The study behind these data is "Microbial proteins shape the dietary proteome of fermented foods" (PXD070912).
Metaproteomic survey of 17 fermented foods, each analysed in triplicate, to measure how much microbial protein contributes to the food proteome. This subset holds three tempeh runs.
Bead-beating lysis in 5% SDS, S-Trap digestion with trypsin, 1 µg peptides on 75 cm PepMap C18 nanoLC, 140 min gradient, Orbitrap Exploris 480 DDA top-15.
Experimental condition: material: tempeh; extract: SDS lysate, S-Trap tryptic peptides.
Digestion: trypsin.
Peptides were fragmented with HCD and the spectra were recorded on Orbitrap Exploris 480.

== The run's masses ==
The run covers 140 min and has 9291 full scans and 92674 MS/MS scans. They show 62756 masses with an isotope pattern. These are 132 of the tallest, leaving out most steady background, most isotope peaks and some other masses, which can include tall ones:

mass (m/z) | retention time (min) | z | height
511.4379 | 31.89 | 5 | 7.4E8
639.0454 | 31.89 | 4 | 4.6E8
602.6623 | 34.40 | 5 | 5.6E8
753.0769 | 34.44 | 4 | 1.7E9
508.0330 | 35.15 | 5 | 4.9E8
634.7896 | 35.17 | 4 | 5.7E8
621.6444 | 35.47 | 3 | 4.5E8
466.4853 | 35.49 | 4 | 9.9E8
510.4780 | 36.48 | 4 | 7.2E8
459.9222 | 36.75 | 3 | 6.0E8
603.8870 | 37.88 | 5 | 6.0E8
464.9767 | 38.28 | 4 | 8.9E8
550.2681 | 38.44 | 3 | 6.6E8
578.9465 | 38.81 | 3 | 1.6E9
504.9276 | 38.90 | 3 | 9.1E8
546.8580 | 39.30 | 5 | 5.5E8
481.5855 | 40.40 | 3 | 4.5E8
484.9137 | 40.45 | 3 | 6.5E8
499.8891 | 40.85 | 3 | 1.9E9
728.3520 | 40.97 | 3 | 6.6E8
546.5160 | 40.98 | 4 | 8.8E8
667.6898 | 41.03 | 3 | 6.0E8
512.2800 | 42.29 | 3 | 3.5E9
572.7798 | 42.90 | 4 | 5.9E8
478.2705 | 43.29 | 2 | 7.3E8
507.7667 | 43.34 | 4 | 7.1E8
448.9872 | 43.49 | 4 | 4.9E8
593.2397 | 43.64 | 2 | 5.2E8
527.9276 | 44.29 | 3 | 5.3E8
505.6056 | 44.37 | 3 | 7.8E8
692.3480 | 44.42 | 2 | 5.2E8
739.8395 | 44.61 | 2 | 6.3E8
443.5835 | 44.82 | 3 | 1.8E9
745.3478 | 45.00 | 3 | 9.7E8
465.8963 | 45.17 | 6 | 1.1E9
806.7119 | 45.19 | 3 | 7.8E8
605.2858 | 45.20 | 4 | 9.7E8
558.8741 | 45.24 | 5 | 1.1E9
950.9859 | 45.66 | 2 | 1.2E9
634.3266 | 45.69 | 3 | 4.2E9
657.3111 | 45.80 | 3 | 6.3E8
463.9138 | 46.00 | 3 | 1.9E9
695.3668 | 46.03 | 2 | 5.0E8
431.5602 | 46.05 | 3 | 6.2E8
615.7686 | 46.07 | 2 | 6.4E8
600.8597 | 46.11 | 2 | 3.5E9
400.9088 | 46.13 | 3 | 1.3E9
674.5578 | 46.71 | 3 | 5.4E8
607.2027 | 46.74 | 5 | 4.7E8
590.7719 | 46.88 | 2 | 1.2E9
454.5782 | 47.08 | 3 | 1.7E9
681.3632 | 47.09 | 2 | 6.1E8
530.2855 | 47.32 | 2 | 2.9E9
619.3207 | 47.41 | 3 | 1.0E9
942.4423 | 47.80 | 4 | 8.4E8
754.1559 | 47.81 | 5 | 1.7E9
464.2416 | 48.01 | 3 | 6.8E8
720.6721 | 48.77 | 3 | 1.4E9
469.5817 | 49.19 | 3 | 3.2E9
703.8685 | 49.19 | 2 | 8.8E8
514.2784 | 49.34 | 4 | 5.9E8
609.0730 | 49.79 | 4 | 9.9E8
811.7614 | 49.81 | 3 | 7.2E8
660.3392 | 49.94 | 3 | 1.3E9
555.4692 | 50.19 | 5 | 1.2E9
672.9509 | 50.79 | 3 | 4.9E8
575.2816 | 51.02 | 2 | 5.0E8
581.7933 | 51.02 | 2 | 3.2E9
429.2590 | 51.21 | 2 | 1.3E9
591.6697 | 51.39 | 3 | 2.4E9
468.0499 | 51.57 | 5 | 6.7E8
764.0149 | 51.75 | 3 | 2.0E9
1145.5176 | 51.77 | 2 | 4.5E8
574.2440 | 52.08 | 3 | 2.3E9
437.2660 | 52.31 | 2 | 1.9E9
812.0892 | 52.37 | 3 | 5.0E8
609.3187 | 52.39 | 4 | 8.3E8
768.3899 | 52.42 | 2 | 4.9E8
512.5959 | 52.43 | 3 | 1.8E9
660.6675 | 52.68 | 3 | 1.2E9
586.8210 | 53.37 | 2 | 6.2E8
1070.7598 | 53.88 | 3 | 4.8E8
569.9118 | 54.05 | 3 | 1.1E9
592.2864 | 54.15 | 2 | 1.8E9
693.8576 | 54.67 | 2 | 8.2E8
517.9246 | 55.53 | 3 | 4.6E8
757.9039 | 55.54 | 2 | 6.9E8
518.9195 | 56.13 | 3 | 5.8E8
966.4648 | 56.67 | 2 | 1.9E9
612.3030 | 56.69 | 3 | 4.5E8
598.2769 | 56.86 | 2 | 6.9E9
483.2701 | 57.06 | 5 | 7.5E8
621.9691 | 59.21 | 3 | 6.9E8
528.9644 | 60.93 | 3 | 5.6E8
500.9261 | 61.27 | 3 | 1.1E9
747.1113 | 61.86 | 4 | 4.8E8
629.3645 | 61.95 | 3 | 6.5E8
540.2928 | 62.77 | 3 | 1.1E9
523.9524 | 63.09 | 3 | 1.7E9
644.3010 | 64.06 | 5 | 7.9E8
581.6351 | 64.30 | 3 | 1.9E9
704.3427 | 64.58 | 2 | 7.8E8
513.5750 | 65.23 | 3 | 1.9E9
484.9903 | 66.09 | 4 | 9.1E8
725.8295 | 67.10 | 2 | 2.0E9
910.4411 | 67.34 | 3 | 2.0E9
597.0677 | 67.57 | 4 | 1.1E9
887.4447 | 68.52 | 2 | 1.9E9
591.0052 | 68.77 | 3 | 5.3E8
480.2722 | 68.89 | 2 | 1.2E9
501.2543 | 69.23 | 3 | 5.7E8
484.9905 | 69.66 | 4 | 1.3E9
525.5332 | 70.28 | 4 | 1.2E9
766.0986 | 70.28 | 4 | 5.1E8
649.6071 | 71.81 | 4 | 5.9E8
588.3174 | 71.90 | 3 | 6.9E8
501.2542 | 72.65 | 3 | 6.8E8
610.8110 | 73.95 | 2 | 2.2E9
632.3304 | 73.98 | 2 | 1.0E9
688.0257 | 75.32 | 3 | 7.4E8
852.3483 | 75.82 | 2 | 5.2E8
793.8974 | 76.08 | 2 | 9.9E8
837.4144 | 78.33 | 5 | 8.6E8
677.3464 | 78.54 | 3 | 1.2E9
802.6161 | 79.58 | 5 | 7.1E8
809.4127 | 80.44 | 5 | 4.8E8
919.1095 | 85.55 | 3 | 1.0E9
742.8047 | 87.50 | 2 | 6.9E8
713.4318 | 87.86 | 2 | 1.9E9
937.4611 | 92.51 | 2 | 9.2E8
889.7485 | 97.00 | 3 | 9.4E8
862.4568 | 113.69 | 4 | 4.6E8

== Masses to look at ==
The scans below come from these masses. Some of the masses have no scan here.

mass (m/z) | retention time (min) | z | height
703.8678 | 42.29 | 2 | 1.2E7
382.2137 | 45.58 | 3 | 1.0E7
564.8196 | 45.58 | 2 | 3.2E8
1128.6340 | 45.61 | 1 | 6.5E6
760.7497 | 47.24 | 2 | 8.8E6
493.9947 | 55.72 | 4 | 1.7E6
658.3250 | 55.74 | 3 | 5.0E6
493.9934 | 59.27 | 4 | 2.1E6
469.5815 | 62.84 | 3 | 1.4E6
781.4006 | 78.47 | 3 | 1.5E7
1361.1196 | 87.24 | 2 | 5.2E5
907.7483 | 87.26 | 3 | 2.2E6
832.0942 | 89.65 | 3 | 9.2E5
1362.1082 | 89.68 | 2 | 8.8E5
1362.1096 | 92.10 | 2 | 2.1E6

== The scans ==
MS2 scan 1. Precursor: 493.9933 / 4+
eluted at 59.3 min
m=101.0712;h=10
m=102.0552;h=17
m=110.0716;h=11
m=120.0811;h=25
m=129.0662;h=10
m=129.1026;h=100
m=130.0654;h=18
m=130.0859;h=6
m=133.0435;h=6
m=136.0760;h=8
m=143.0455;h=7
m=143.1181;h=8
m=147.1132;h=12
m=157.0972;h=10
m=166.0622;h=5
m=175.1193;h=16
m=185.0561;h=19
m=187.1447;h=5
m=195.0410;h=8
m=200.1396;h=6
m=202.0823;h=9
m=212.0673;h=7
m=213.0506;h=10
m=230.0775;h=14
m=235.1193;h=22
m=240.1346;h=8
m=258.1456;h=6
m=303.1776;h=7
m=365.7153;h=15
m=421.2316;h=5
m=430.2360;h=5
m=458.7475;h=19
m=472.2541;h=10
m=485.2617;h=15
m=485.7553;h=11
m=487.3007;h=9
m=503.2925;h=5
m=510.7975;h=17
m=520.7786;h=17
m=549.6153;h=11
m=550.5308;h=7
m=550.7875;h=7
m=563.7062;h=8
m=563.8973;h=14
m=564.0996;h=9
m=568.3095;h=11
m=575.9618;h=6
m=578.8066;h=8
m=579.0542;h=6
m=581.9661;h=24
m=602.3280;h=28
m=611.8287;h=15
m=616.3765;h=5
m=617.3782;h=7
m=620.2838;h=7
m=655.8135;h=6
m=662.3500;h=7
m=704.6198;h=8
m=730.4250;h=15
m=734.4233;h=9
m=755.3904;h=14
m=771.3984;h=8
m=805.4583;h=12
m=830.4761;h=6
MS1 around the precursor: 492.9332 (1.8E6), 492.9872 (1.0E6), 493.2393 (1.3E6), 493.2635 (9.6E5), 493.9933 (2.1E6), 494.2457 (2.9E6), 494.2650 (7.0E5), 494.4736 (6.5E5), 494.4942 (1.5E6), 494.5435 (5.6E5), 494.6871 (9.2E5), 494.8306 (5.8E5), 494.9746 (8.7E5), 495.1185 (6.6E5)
Peptide call: DNPHWTSDSKALQAFQK (99%)
Peak labels:
147.1132  y1
734.4233  y6
805.4583  y7
510.7975  y9++
568.3095  y10++
611.8287  y11++
662.3500  y12++
755.3904  y13++
549.6153  y14+++
581.9661  y15+++
230.0775  b2
129.1026  y1-H2O
130.0859  y1-NH3
258.1456  y2-NH3
212.0673  b2-H2O
213.0506  b2-NH3
202.0823  a2
101.0712  imm. Q
110.0716  imm. H
120.0811  imm. F

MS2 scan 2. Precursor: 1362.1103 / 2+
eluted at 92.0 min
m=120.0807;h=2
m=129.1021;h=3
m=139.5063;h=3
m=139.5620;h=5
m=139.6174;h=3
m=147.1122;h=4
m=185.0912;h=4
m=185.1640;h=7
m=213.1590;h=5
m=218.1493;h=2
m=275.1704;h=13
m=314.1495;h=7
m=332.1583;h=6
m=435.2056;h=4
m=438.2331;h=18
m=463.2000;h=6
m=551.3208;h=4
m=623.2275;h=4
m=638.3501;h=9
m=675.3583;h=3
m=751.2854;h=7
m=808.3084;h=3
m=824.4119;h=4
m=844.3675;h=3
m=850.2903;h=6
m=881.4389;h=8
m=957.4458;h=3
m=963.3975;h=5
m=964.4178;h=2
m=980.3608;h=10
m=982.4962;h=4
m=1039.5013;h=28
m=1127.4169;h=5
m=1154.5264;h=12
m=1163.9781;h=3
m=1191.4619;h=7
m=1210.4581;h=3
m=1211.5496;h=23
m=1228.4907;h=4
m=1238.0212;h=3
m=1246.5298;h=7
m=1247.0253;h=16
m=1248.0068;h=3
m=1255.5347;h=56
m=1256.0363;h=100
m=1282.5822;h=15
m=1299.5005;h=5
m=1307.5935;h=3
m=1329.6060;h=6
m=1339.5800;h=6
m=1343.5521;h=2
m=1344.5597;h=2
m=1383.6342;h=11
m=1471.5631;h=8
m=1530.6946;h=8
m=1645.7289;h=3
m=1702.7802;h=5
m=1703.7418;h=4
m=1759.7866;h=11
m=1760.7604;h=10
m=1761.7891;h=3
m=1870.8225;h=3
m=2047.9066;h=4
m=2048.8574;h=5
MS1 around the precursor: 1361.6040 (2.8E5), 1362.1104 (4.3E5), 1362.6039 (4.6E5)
Peptide call: VIPSFMC(cam)QGGDFTAGN(deam)GTGGESIYGAK with an M+1 precursor (65%); or VIPSFMC(cam)Q(deam)GGDFTAGN(deam)GTGGESIYGAK (25%)
A deamidated peptide is hard to tell from a heavier isotope of the unmodified one.
Peak labels (top candidate):
147.1122  y1
218.1493  y2
275.1704  y3
438.2331  y4
551.3208  y5
638.3501  y6
824.4119  y8
881.4389  y9
1039.5013  y11
1154.5264  y12
1211.5496  y13
1282.5822  y14
1383.6342  y15
1530.6946  y16
1645.7289  y17
1759.7866  y19
1255.5347  y25++
213.1590  b2
675.3583  b6
1339.5800  b12
129.1021  y1-H2O
1870.8225  y20-NH3
1246.5298  y25-H2O++
1247.0253  y25-NH3++
185.1640  a2
185.0912  int. PS
314.1495  int. PSF-H2O
332.1583  int. PSF
463.2000  int. PSFM
623.2275  int. PSFMC(cam)
751.2854  int. PSFMC(cam)Q
120.0807  imm. F
1256.0363  y25++ isotope

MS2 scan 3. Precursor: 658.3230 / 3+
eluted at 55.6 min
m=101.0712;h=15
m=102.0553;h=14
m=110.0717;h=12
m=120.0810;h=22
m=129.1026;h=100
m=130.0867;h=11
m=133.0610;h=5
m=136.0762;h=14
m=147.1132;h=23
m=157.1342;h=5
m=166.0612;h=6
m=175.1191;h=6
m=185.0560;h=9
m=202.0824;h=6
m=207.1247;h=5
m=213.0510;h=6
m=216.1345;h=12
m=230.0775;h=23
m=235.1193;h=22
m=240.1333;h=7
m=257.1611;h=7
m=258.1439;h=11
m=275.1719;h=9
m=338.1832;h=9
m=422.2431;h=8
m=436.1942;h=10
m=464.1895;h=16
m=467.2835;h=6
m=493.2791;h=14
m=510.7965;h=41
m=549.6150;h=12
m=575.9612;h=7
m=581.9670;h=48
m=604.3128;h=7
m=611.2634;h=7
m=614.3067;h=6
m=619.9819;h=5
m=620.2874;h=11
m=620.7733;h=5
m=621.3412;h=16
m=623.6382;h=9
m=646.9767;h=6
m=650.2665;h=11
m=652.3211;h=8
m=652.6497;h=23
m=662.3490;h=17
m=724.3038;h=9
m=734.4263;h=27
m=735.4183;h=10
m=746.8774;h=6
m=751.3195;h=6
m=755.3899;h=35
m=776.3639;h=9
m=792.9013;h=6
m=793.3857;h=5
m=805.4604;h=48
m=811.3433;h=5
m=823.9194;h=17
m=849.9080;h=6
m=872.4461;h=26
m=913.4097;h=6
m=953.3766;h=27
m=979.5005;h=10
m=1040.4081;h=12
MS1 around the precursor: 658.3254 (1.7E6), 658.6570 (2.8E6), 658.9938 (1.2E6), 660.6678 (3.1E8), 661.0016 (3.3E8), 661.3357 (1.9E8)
The same neutral mass as scan 1, at another charge, but 4 min earlier. Recurring here: that scan's y1, y6, y7, y9++, y12++, y13++, y14+++ and y15+++.
Peptide call: DNPHWTSDSKALQAFQK (99%)
Peak labels:
147.1132  y1
275.1719  y2
422.2431  y3
493.2791  y4
621.3412  y5
734.4263  y6
805.4604  y7
467.2835  y8++
510.7965  y9++
662.3490  y12++
755.3899  y13++
823.9194  y14++
549.6150  y14+++
872.4461  y15++
581.9670  y15+++
619.9819  y16+++
230.0775  b2
464.1895  b4
650.2665  b5
751.3195  b6
953.3766  b8
1040.4081  b9
776.3639  b14++
129.1026  y1-H2O
130.0867  y1-NH3
257.1611  y2-H2O
258.1439  y2-NH3
604.3128  y5-NH3
746.8774  y13-NH3++
213.0510  b2-NH3
611.2634  b11-H2O++
202.0824  a2
436.1942  a4
652.3211  precursor-H2O+++
652.6497  precursor-NH3+++
207.1247  int. PH-CO
216.1345  int. SK
235.1193  int. PH
724.3038  int. PHWTSD
101.0712  imm. Q
110.0717  imm. H
120.0810  imm. F

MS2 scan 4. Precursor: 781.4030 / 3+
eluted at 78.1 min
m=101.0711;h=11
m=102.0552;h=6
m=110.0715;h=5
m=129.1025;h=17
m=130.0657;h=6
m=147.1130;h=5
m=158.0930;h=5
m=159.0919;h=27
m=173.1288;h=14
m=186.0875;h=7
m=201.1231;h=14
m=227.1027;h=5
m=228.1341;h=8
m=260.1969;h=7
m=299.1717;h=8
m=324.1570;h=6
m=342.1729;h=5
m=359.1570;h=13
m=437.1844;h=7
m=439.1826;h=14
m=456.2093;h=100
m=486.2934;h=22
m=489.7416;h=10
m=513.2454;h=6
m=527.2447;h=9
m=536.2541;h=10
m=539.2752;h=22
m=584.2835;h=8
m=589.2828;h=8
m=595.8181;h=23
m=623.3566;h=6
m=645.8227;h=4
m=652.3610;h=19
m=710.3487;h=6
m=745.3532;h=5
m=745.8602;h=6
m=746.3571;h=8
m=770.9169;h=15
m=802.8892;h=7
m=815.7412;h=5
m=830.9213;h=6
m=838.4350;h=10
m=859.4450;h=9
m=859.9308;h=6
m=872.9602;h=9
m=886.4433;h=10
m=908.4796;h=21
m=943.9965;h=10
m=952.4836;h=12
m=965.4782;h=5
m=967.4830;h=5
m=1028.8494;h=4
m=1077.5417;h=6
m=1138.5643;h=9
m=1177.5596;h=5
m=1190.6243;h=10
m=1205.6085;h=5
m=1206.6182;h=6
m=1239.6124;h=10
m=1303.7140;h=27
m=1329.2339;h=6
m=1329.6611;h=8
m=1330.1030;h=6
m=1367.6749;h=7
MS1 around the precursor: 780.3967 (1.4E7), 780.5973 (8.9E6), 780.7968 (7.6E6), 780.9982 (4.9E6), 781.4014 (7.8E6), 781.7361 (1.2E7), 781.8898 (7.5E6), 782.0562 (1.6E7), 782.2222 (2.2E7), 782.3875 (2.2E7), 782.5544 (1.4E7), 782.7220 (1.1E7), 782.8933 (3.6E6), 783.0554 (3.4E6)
Peptide call: RAVDAQHEAVILPSAWAAPPEN (90%)
Peak labels:
359.1570  y3
456.2093  y4
527.2447  y5
489.7416  b9++
1077.5417  b10
539.2752  b10++
1190.6243  b11
595.8181  b11++
1303.7140  b12
652.3610  b12++
872.9602  b16++
908.4796  b17++
943.9965  b18++
439.1826  y4-NH3
770.9169  b15-H2O++
227.1027  int. PE
324.1570  int. PPE
513.2454  int. PSAWA
584.2835  int. PSAWAA
101.0711  imm. Q
102.0552  imm. E
110.0715  imm. H
159.0919  imm. W

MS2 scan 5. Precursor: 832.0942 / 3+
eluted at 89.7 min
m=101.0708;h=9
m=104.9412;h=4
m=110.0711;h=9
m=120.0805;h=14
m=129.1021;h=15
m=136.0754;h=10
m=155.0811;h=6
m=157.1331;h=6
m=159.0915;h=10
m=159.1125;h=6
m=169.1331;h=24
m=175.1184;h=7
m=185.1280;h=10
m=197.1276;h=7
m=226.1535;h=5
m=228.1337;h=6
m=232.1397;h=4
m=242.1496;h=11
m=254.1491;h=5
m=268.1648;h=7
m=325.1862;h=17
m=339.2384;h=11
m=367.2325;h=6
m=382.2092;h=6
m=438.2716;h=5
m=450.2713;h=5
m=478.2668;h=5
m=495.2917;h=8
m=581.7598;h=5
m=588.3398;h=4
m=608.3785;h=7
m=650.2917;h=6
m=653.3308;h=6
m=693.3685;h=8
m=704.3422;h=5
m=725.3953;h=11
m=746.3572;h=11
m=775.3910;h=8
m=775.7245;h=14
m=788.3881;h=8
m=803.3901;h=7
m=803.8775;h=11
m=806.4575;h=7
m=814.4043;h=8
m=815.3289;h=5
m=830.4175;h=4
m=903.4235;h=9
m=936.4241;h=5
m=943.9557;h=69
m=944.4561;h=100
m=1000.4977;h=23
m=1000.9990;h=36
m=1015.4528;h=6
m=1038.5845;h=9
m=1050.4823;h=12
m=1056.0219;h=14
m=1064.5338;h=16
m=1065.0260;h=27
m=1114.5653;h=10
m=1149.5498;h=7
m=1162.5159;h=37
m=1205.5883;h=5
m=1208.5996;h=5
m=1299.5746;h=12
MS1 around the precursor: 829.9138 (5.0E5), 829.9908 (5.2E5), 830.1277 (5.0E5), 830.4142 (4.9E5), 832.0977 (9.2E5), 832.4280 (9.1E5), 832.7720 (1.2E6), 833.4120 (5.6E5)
Peptide call: LGPVQLPYTLLHPNSEEGLTC(cam)R (90%)
Peak labels:
175.1184  y1
1162.5159  y10
581.7598  y10++
1299.5746  y11
650.2917  y11++
943.9557  y16++
1000.4977  y17++
1064.5338  y18++
775.3910  y20+++
268.1648  b3
367.2325  b4
495.2917  b5
608.3785  b6
1056.0219  y18-NH3++
478.2668  b5-NH3
339.2384  a4
254.1491  int. GPV
325.1862  int. PVQ
382.2092  int. GPVQ
438.2716  int. PVQL
588.3398  int. PYTLL
725.3953  int. PYTLLH
101.0708  imm. Q
110.0711  imm. H
136.0754  imm. Y
775.7245  y20+++ isotope
944.4561  y16++ isotope
1000.9990  y17++ isotope
1065.0260  y18++ isotope

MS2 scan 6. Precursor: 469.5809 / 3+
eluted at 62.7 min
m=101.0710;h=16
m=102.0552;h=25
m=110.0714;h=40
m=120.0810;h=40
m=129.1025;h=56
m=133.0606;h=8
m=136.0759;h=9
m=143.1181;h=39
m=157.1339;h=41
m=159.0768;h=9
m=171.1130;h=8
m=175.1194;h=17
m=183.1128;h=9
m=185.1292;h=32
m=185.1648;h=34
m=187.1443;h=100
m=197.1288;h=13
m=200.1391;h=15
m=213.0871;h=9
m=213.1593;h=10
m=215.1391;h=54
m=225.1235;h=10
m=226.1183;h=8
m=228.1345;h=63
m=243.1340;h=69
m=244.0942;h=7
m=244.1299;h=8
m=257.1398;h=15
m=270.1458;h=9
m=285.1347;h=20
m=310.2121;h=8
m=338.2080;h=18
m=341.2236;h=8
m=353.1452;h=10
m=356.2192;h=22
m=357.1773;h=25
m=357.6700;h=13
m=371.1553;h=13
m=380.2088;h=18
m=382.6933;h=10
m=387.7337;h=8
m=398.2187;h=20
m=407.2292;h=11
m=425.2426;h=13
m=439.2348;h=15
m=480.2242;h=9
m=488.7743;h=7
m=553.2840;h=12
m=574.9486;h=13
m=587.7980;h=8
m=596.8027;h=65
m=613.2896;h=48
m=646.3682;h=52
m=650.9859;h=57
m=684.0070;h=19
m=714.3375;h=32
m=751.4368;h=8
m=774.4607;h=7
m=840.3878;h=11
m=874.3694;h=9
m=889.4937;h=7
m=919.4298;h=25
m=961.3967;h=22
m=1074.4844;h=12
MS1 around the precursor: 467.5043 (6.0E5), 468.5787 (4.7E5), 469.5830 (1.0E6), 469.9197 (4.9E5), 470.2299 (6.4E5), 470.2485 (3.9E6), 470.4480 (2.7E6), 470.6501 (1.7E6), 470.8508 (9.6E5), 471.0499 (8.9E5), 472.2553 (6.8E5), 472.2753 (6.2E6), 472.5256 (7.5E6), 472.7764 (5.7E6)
Peptide call: TISSEDKPFNLR (99%)
Peak labels:
175.1194  y1
646.3682  y5
774.4607  y6
387.7337  y6++
889.4937  y7
553.2840  y9++
596.8027  y10++
215.1391  b2
587.7980  y10-H2O++
197.1288  b2-H2O
187.1443  a2
102.0552  imm. E
120.0810  imm. F
Further peaks fit a co-eluting peptide: IALVIDGRGHLQISC(cam)PHMSSR, 5+, precursor 470.25. Ions: b2 185.1292, y4 480.2242, y6 714.3375, y7 874.3694, y8 961.3967, y9 1074.4844

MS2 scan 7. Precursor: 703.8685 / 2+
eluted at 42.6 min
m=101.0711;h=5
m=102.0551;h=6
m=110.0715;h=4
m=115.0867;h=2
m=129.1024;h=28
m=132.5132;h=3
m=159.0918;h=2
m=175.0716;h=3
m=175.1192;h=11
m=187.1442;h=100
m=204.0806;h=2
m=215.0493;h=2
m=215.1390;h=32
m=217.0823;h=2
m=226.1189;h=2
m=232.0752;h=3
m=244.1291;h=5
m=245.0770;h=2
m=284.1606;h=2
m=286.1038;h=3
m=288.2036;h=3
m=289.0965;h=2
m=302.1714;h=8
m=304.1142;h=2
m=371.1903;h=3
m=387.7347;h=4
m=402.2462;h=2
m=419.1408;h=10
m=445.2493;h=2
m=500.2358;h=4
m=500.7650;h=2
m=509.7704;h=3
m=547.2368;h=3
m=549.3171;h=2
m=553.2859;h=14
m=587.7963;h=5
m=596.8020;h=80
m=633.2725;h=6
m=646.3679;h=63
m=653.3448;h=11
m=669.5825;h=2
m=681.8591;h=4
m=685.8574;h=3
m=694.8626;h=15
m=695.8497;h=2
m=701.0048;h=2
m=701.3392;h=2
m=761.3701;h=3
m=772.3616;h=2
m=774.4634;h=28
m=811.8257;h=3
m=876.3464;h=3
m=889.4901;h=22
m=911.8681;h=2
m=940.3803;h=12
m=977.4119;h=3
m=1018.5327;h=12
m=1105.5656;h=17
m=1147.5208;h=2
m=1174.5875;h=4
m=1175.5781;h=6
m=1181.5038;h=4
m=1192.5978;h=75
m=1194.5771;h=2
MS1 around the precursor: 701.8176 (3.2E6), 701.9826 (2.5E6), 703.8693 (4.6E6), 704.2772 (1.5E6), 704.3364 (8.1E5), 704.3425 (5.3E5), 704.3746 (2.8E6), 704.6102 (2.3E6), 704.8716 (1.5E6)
The same neutral mass as scan 6, at another charge, but 20 min earlier. Recurring here: scan 6's b2, y1, y5, y6, y6++, y7, y9++ and y10++.
Peptide call: TISSEDKPFNLR (99%)
Peak labels:
175.1192  y1
288.2036  y2
402.2462  y3
549.3171  y4
646.3679  y5
774.4634  y6
387.7347  y6++
889.4901  y7
445.2493  y7++
1018.5327  y8
509.7704  y8++
1105.5656  y9
553.2859  y9++
1192.5978  y10
596.8020  y10++
653.3448  y11++
215.1390  b2
302.1714  b3
633.2725  b6
761.3701  b7
500.7650  y8-H2O++
1174.5875  y10-H2O
1175.5781  y10-NH3
587.7963  y10-H2O++
284.1606  b3-H2O
371.1903  b4-H2O
500.2358  b5-H2O
187.1442  a2
694.8626  precursor-H2O++
175.0716  int. SS
217.0823  int. SE
244.1291  int. DK
245.0770  int. ED
286.1038  int. SSE-H2O
304.1142  int. SSE
419.1408  int. SSED
102.0551  imm. E

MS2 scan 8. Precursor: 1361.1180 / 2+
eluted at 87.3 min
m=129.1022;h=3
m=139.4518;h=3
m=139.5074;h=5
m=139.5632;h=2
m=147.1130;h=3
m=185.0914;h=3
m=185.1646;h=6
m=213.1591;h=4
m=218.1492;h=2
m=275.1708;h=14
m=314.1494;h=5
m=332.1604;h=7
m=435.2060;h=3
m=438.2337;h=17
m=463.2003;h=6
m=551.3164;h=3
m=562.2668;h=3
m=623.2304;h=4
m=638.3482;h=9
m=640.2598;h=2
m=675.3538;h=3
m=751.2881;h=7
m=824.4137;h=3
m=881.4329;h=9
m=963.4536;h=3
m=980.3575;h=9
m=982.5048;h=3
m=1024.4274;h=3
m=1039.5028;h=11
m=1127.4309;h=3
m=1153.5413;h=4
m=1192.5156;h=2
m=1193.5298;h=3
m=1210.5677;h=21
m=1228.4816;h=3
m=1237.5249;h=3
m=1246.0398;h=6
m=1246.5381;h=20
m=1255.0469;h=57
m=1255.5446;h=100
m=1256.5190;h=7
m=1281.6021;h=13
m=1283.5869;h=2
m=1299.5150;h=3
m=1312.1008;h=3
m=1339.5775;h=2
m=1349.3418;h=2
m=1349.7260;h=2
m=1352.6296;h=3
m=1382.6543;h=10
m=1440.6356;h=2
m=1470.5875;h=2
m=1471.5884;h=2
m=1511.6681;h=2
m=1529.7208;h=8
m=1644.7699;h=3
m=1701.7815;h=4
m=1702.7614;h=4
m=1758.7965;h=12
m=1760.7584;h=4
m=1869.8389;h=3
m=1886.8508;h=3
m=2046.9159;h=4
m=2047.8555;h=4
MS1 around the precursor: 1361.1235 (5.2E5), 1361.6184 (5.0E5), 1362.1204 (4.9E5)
Peptide call: VIPSFMC(cam)QGGDFTAGNGTGGESIYGAK (99%)
Peak labels:
147.1130  y1
218.1492  y2
275.1708  y3
438.2337  y4
551.3164  y5
638.3482  y6
824.4137  y8
881.4329  y9
1039.5028  y11
1153.5413  y12
1210.5677  y13
1281.6021  y14
1382.6543  y15
1529.7208  y16
1644.7699  y17
1701.7815  y18
1758.7965  y19
1886.8508  y20
1255.0469  y25++
213.1591  b2
675.3538  b6
963.4536  b8
1192.5156  b11
1339.5775  b12
1440.6356  b13
1511.6681  b14
129.1022  y1-H2O
1193.5298  y13-NH3
1869.8389  y20-NH3
1246.0398  y25-H2O++
1246.5381  y25-NH3++
185.1646  a2
185.0914  int. PS
314.1494  int. PSF-H2O
332.1604  int. PSF
463.2003  int. PSFM
623.2304  int. PSFMC(cam)
751.2881  int. PSFMC(cam)Q
1255.5446  y25++ isotope

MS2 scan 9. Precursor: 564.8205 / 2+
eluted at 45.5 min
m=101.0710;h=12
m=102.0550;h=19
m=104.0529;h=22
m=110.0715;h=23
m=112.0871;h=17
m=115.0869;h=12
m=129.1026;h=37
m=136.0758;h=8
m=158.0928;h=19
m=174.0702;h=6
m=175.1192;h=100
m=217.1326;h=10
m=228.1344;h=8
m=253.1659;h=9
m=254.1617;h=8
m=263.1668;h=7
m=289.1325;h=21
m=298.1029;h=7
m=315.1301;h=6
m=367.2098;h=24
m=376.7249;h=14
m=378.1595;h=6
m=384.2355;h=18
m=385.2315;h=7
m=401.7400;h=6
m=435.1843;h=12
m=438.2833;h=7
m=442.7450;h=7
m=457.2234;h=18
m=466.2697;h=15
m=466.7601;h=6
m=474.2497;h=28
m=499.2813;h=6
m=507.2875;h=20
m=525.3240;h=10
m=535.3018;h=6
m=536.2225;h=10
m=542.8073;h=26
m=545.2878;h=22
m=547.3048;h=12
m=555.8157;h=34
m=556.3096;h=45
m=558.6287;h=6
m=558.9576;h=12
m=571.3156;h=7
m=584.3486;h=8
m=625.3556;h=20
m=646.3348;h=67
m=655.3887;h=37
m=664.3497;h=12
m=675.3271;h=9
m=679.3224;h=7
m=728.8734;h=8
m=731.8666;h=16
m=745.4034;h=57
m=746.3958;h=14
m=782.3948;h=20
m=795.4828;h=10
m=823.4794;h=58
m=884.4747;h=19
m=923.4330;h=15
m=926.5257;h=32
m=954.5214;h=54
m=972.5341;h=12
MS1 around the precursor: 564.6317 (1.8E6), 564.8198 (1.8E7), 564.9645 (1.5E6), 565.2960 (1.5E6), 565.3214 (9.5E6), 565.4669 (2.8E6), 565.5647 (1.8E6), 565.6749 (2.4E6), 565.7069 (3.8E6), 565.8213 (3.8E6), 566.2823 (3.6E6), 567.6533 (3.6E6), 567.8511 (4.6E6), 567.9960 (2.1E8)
Peptide call: GGLRVTAPAMR (99%)
Peak labels:
175.1192  y1
474.2497  y4
545.2878  y5
646.3348  y6
745.4034  y7
228.1344  b3
384.2355  b4
584.3486  b6
655.3887  b7
376.7249  b8++
823.4794  b9
954.5214  b10
158.0928  y1-NH3
289.1325  y2-NH3
457.2234  y4-NH3
884.4747  y8-NH3
442.7450  y8-NH3++
499.2813  y9-NH3++
367.2098  b4-NH3
795.4828  a9
926.5257  a10
555.8157  precursor-H2O++
556.3096  precursor-NH3++
104.0529  imm. M
112.0871  imm. R-NH3

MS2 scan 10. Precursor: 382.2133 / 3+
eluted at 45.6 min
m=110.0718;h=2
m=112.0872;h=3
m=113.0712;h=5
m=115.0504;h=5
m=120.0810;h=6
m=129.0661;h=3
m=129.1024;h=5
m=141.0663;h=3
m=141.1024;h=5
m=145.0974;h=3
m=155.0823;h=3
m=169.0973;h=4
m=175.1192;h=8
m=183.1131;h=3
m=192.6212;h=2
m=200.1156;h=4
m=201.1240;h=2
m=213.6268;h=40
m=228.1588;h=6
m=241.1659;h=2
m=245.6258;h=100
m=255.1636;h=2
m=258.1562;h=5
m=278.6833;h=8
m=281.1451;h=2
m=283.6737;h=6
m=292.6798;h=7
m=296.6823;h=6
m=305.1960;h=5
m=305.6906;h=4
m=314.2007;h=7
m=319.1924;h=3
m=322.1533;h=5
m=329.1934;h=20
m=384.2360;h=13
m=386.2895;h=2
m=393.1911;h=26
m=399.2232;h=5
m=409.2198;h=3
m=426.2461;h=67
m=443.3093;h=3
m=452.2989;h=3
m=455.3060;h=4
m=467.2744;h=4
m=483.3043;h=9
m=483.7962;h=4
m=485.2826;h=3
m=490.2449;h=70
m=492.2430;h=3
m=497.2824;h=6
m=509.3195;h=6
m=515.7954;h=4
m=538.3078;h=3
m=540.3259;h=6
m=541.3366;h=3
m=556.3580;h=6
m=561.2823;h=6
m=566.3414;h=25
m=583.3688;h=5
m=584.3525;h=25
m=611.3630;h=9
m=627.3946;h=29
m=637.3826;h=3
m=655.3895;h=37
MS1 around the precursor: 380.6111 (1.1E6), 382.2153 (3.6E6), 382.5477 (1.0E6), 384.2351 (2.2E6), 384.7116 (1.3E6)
Against scan 9, the neutral mass is about 15.99 Da heavier. Recurring here: scan 9's b4, b6, b7 and y1. Shifted by that mass: that scan's y4 to 490.2449, y5 to 561.2823.
Peptide call: GGLRVTAPAM(ox)R (99%)
Peak labels:
175.1192  y1
322.1533  y2
393.1911  y3
490.2449  y4
245.6258  y4++
561.2823  y5
281.1451  y5++
515.7954  y9++
115.0504  b2
384.2360  b4
192.6212  b4++
483.3043  b5
584.3525  b6
292.6798  b6++
655.3895  b7
258.1562  y2-CH4SO
329.1934  y3-CH4SO
426.2461  y4-CH4SO
213.6268  y4-CH4SO++
497.2824  y5-CH4SO
483.7962  y9-CH4SO++
566.3414  b6-H2O
283.6737  b6-H2O++
637.3826  b7-H2O
319.1924  b7-H2O++
455.3060  a5
556.3580  a6
627.3946  a7
141.1024  int. AP-CO
169.0973  int. AP
183.1131  int. VT-H2O
201.1240  int. VT
112.0872  imm. R-NH3

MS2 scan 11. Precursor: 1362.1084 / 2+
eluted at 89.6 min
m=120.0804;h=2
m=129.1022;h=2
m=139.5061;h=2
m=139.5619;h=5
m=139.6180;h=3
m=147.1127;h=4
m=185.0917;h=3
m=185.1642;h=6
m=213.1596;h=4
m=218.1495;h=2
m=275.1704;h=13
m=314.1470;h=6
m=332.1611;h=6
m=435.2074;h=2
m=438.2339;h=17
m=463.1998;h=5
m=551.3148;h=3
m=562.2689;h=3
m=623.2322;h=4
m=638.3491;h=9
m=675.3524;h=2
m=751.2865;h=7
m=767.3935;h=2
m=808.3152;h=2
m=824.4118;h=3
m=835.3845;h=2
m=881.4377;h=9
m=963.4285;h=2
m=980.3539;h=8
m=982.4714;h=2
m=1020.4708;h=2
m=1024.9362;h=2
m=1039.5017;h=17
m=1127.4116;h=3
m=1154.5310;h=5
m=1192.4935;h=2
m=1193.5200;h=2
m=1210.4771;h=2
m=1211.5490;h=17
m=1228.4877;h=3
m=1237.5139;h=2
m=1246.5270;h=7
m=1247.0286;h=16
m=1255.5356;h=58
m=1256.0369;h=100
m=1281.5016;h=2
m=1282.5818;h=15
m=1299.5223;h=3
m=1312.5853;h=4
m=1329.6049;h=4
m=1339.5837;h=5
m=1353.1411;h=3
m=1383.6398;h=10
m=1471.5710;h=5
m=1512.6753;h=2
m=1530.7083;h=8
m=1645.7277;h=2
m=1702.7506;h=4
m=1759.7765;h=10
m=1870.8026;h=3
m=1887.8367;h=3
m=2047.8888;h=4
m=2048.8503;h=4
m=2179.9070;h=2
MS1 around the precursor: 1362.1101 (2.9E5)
Peptide call: VIPSFMC(cam)QGGDFTAGN(deam)GTGGESIYGAK with an M+1 precursor (90%)
Peak labels:
147.1127  y1
218.1495  y2
275.1704  y3
438.2339  y4
551.3148  y5
638.3491  y6
767.3935  y7
824.4118  y8
881.4377  y9
982.4714  y10
1039.5017  y11
1154.5310  y12
1211.5490  y13
1282.5818  y14
1383.6398  y15
1530.7083  y16
1645.7277  y17
1702.7506  y18
1759.7765  y19
1887.8367  y20
2047.8888  y21
1255.5356  y25++
213.1596  b2
675.3524  b6
835.3845  b7
963.4285  b8
1020.4708  b9
1339.5837  b12
129.1022  y1-H2O
1512.6753  y16-H2O
1870.8026  y20-NH3
1246.5270  y25-H2O++
1247.0286  y25-NH3++
185.1642  a2
185.0917  int. PS
314.1470  int. PSF-H2O
332.1611  int. PSF
463.1998  int. PSFM
623.2322  int. PSFMC(cam)
751.2865  int. PSFMC(cam)Q
120.0804  imm. F
1256.0369  y25++ isotope

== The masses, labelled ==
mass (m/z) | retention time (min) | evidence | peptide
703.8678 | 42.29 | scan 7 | TISSEDKPFNLR
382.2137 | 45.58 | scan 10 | GGLRVTAPAM(ox)R
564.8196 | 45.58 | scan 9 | GGLRVTAPAMR
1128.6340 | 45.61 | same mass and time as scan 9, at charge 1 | GGLRVTAPAMR
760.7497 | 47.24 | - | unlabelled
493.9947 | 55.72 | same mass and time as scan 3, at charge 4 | DNPHWTSDSKALQAFQK
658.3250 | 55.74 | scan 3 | DNPHWTSDSKALQAFQK
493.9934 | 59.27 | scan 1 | DNPHWTSDSKALQAFQK
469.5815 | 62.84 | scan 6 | TISSEDKPFNLR
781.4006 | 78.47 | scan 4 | RAVDAQHEAVILPSAWAAPPEN
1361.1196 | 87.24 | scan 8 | VIPSFMC(cam)QGGDFTAGNGTGGESIYGAK
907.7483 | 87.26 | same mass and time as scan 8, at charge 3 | VIPSFMC(cam)QGGDFTAGNGTGGESIYGAK
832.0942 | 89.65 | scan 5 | LGPVQLPYTLLHPNSEEGLTC(cam)R
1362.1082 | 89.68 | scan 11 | VIPSFMC(cam)QGGDFTAGN(deam)GTGGESIYGAK with an M+1 precursor
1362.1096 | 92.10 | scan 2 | VIPSFMC(cam)QGGDFTAGN(deam)GTGGESIYGAK with an M+1 precursor (uncertain)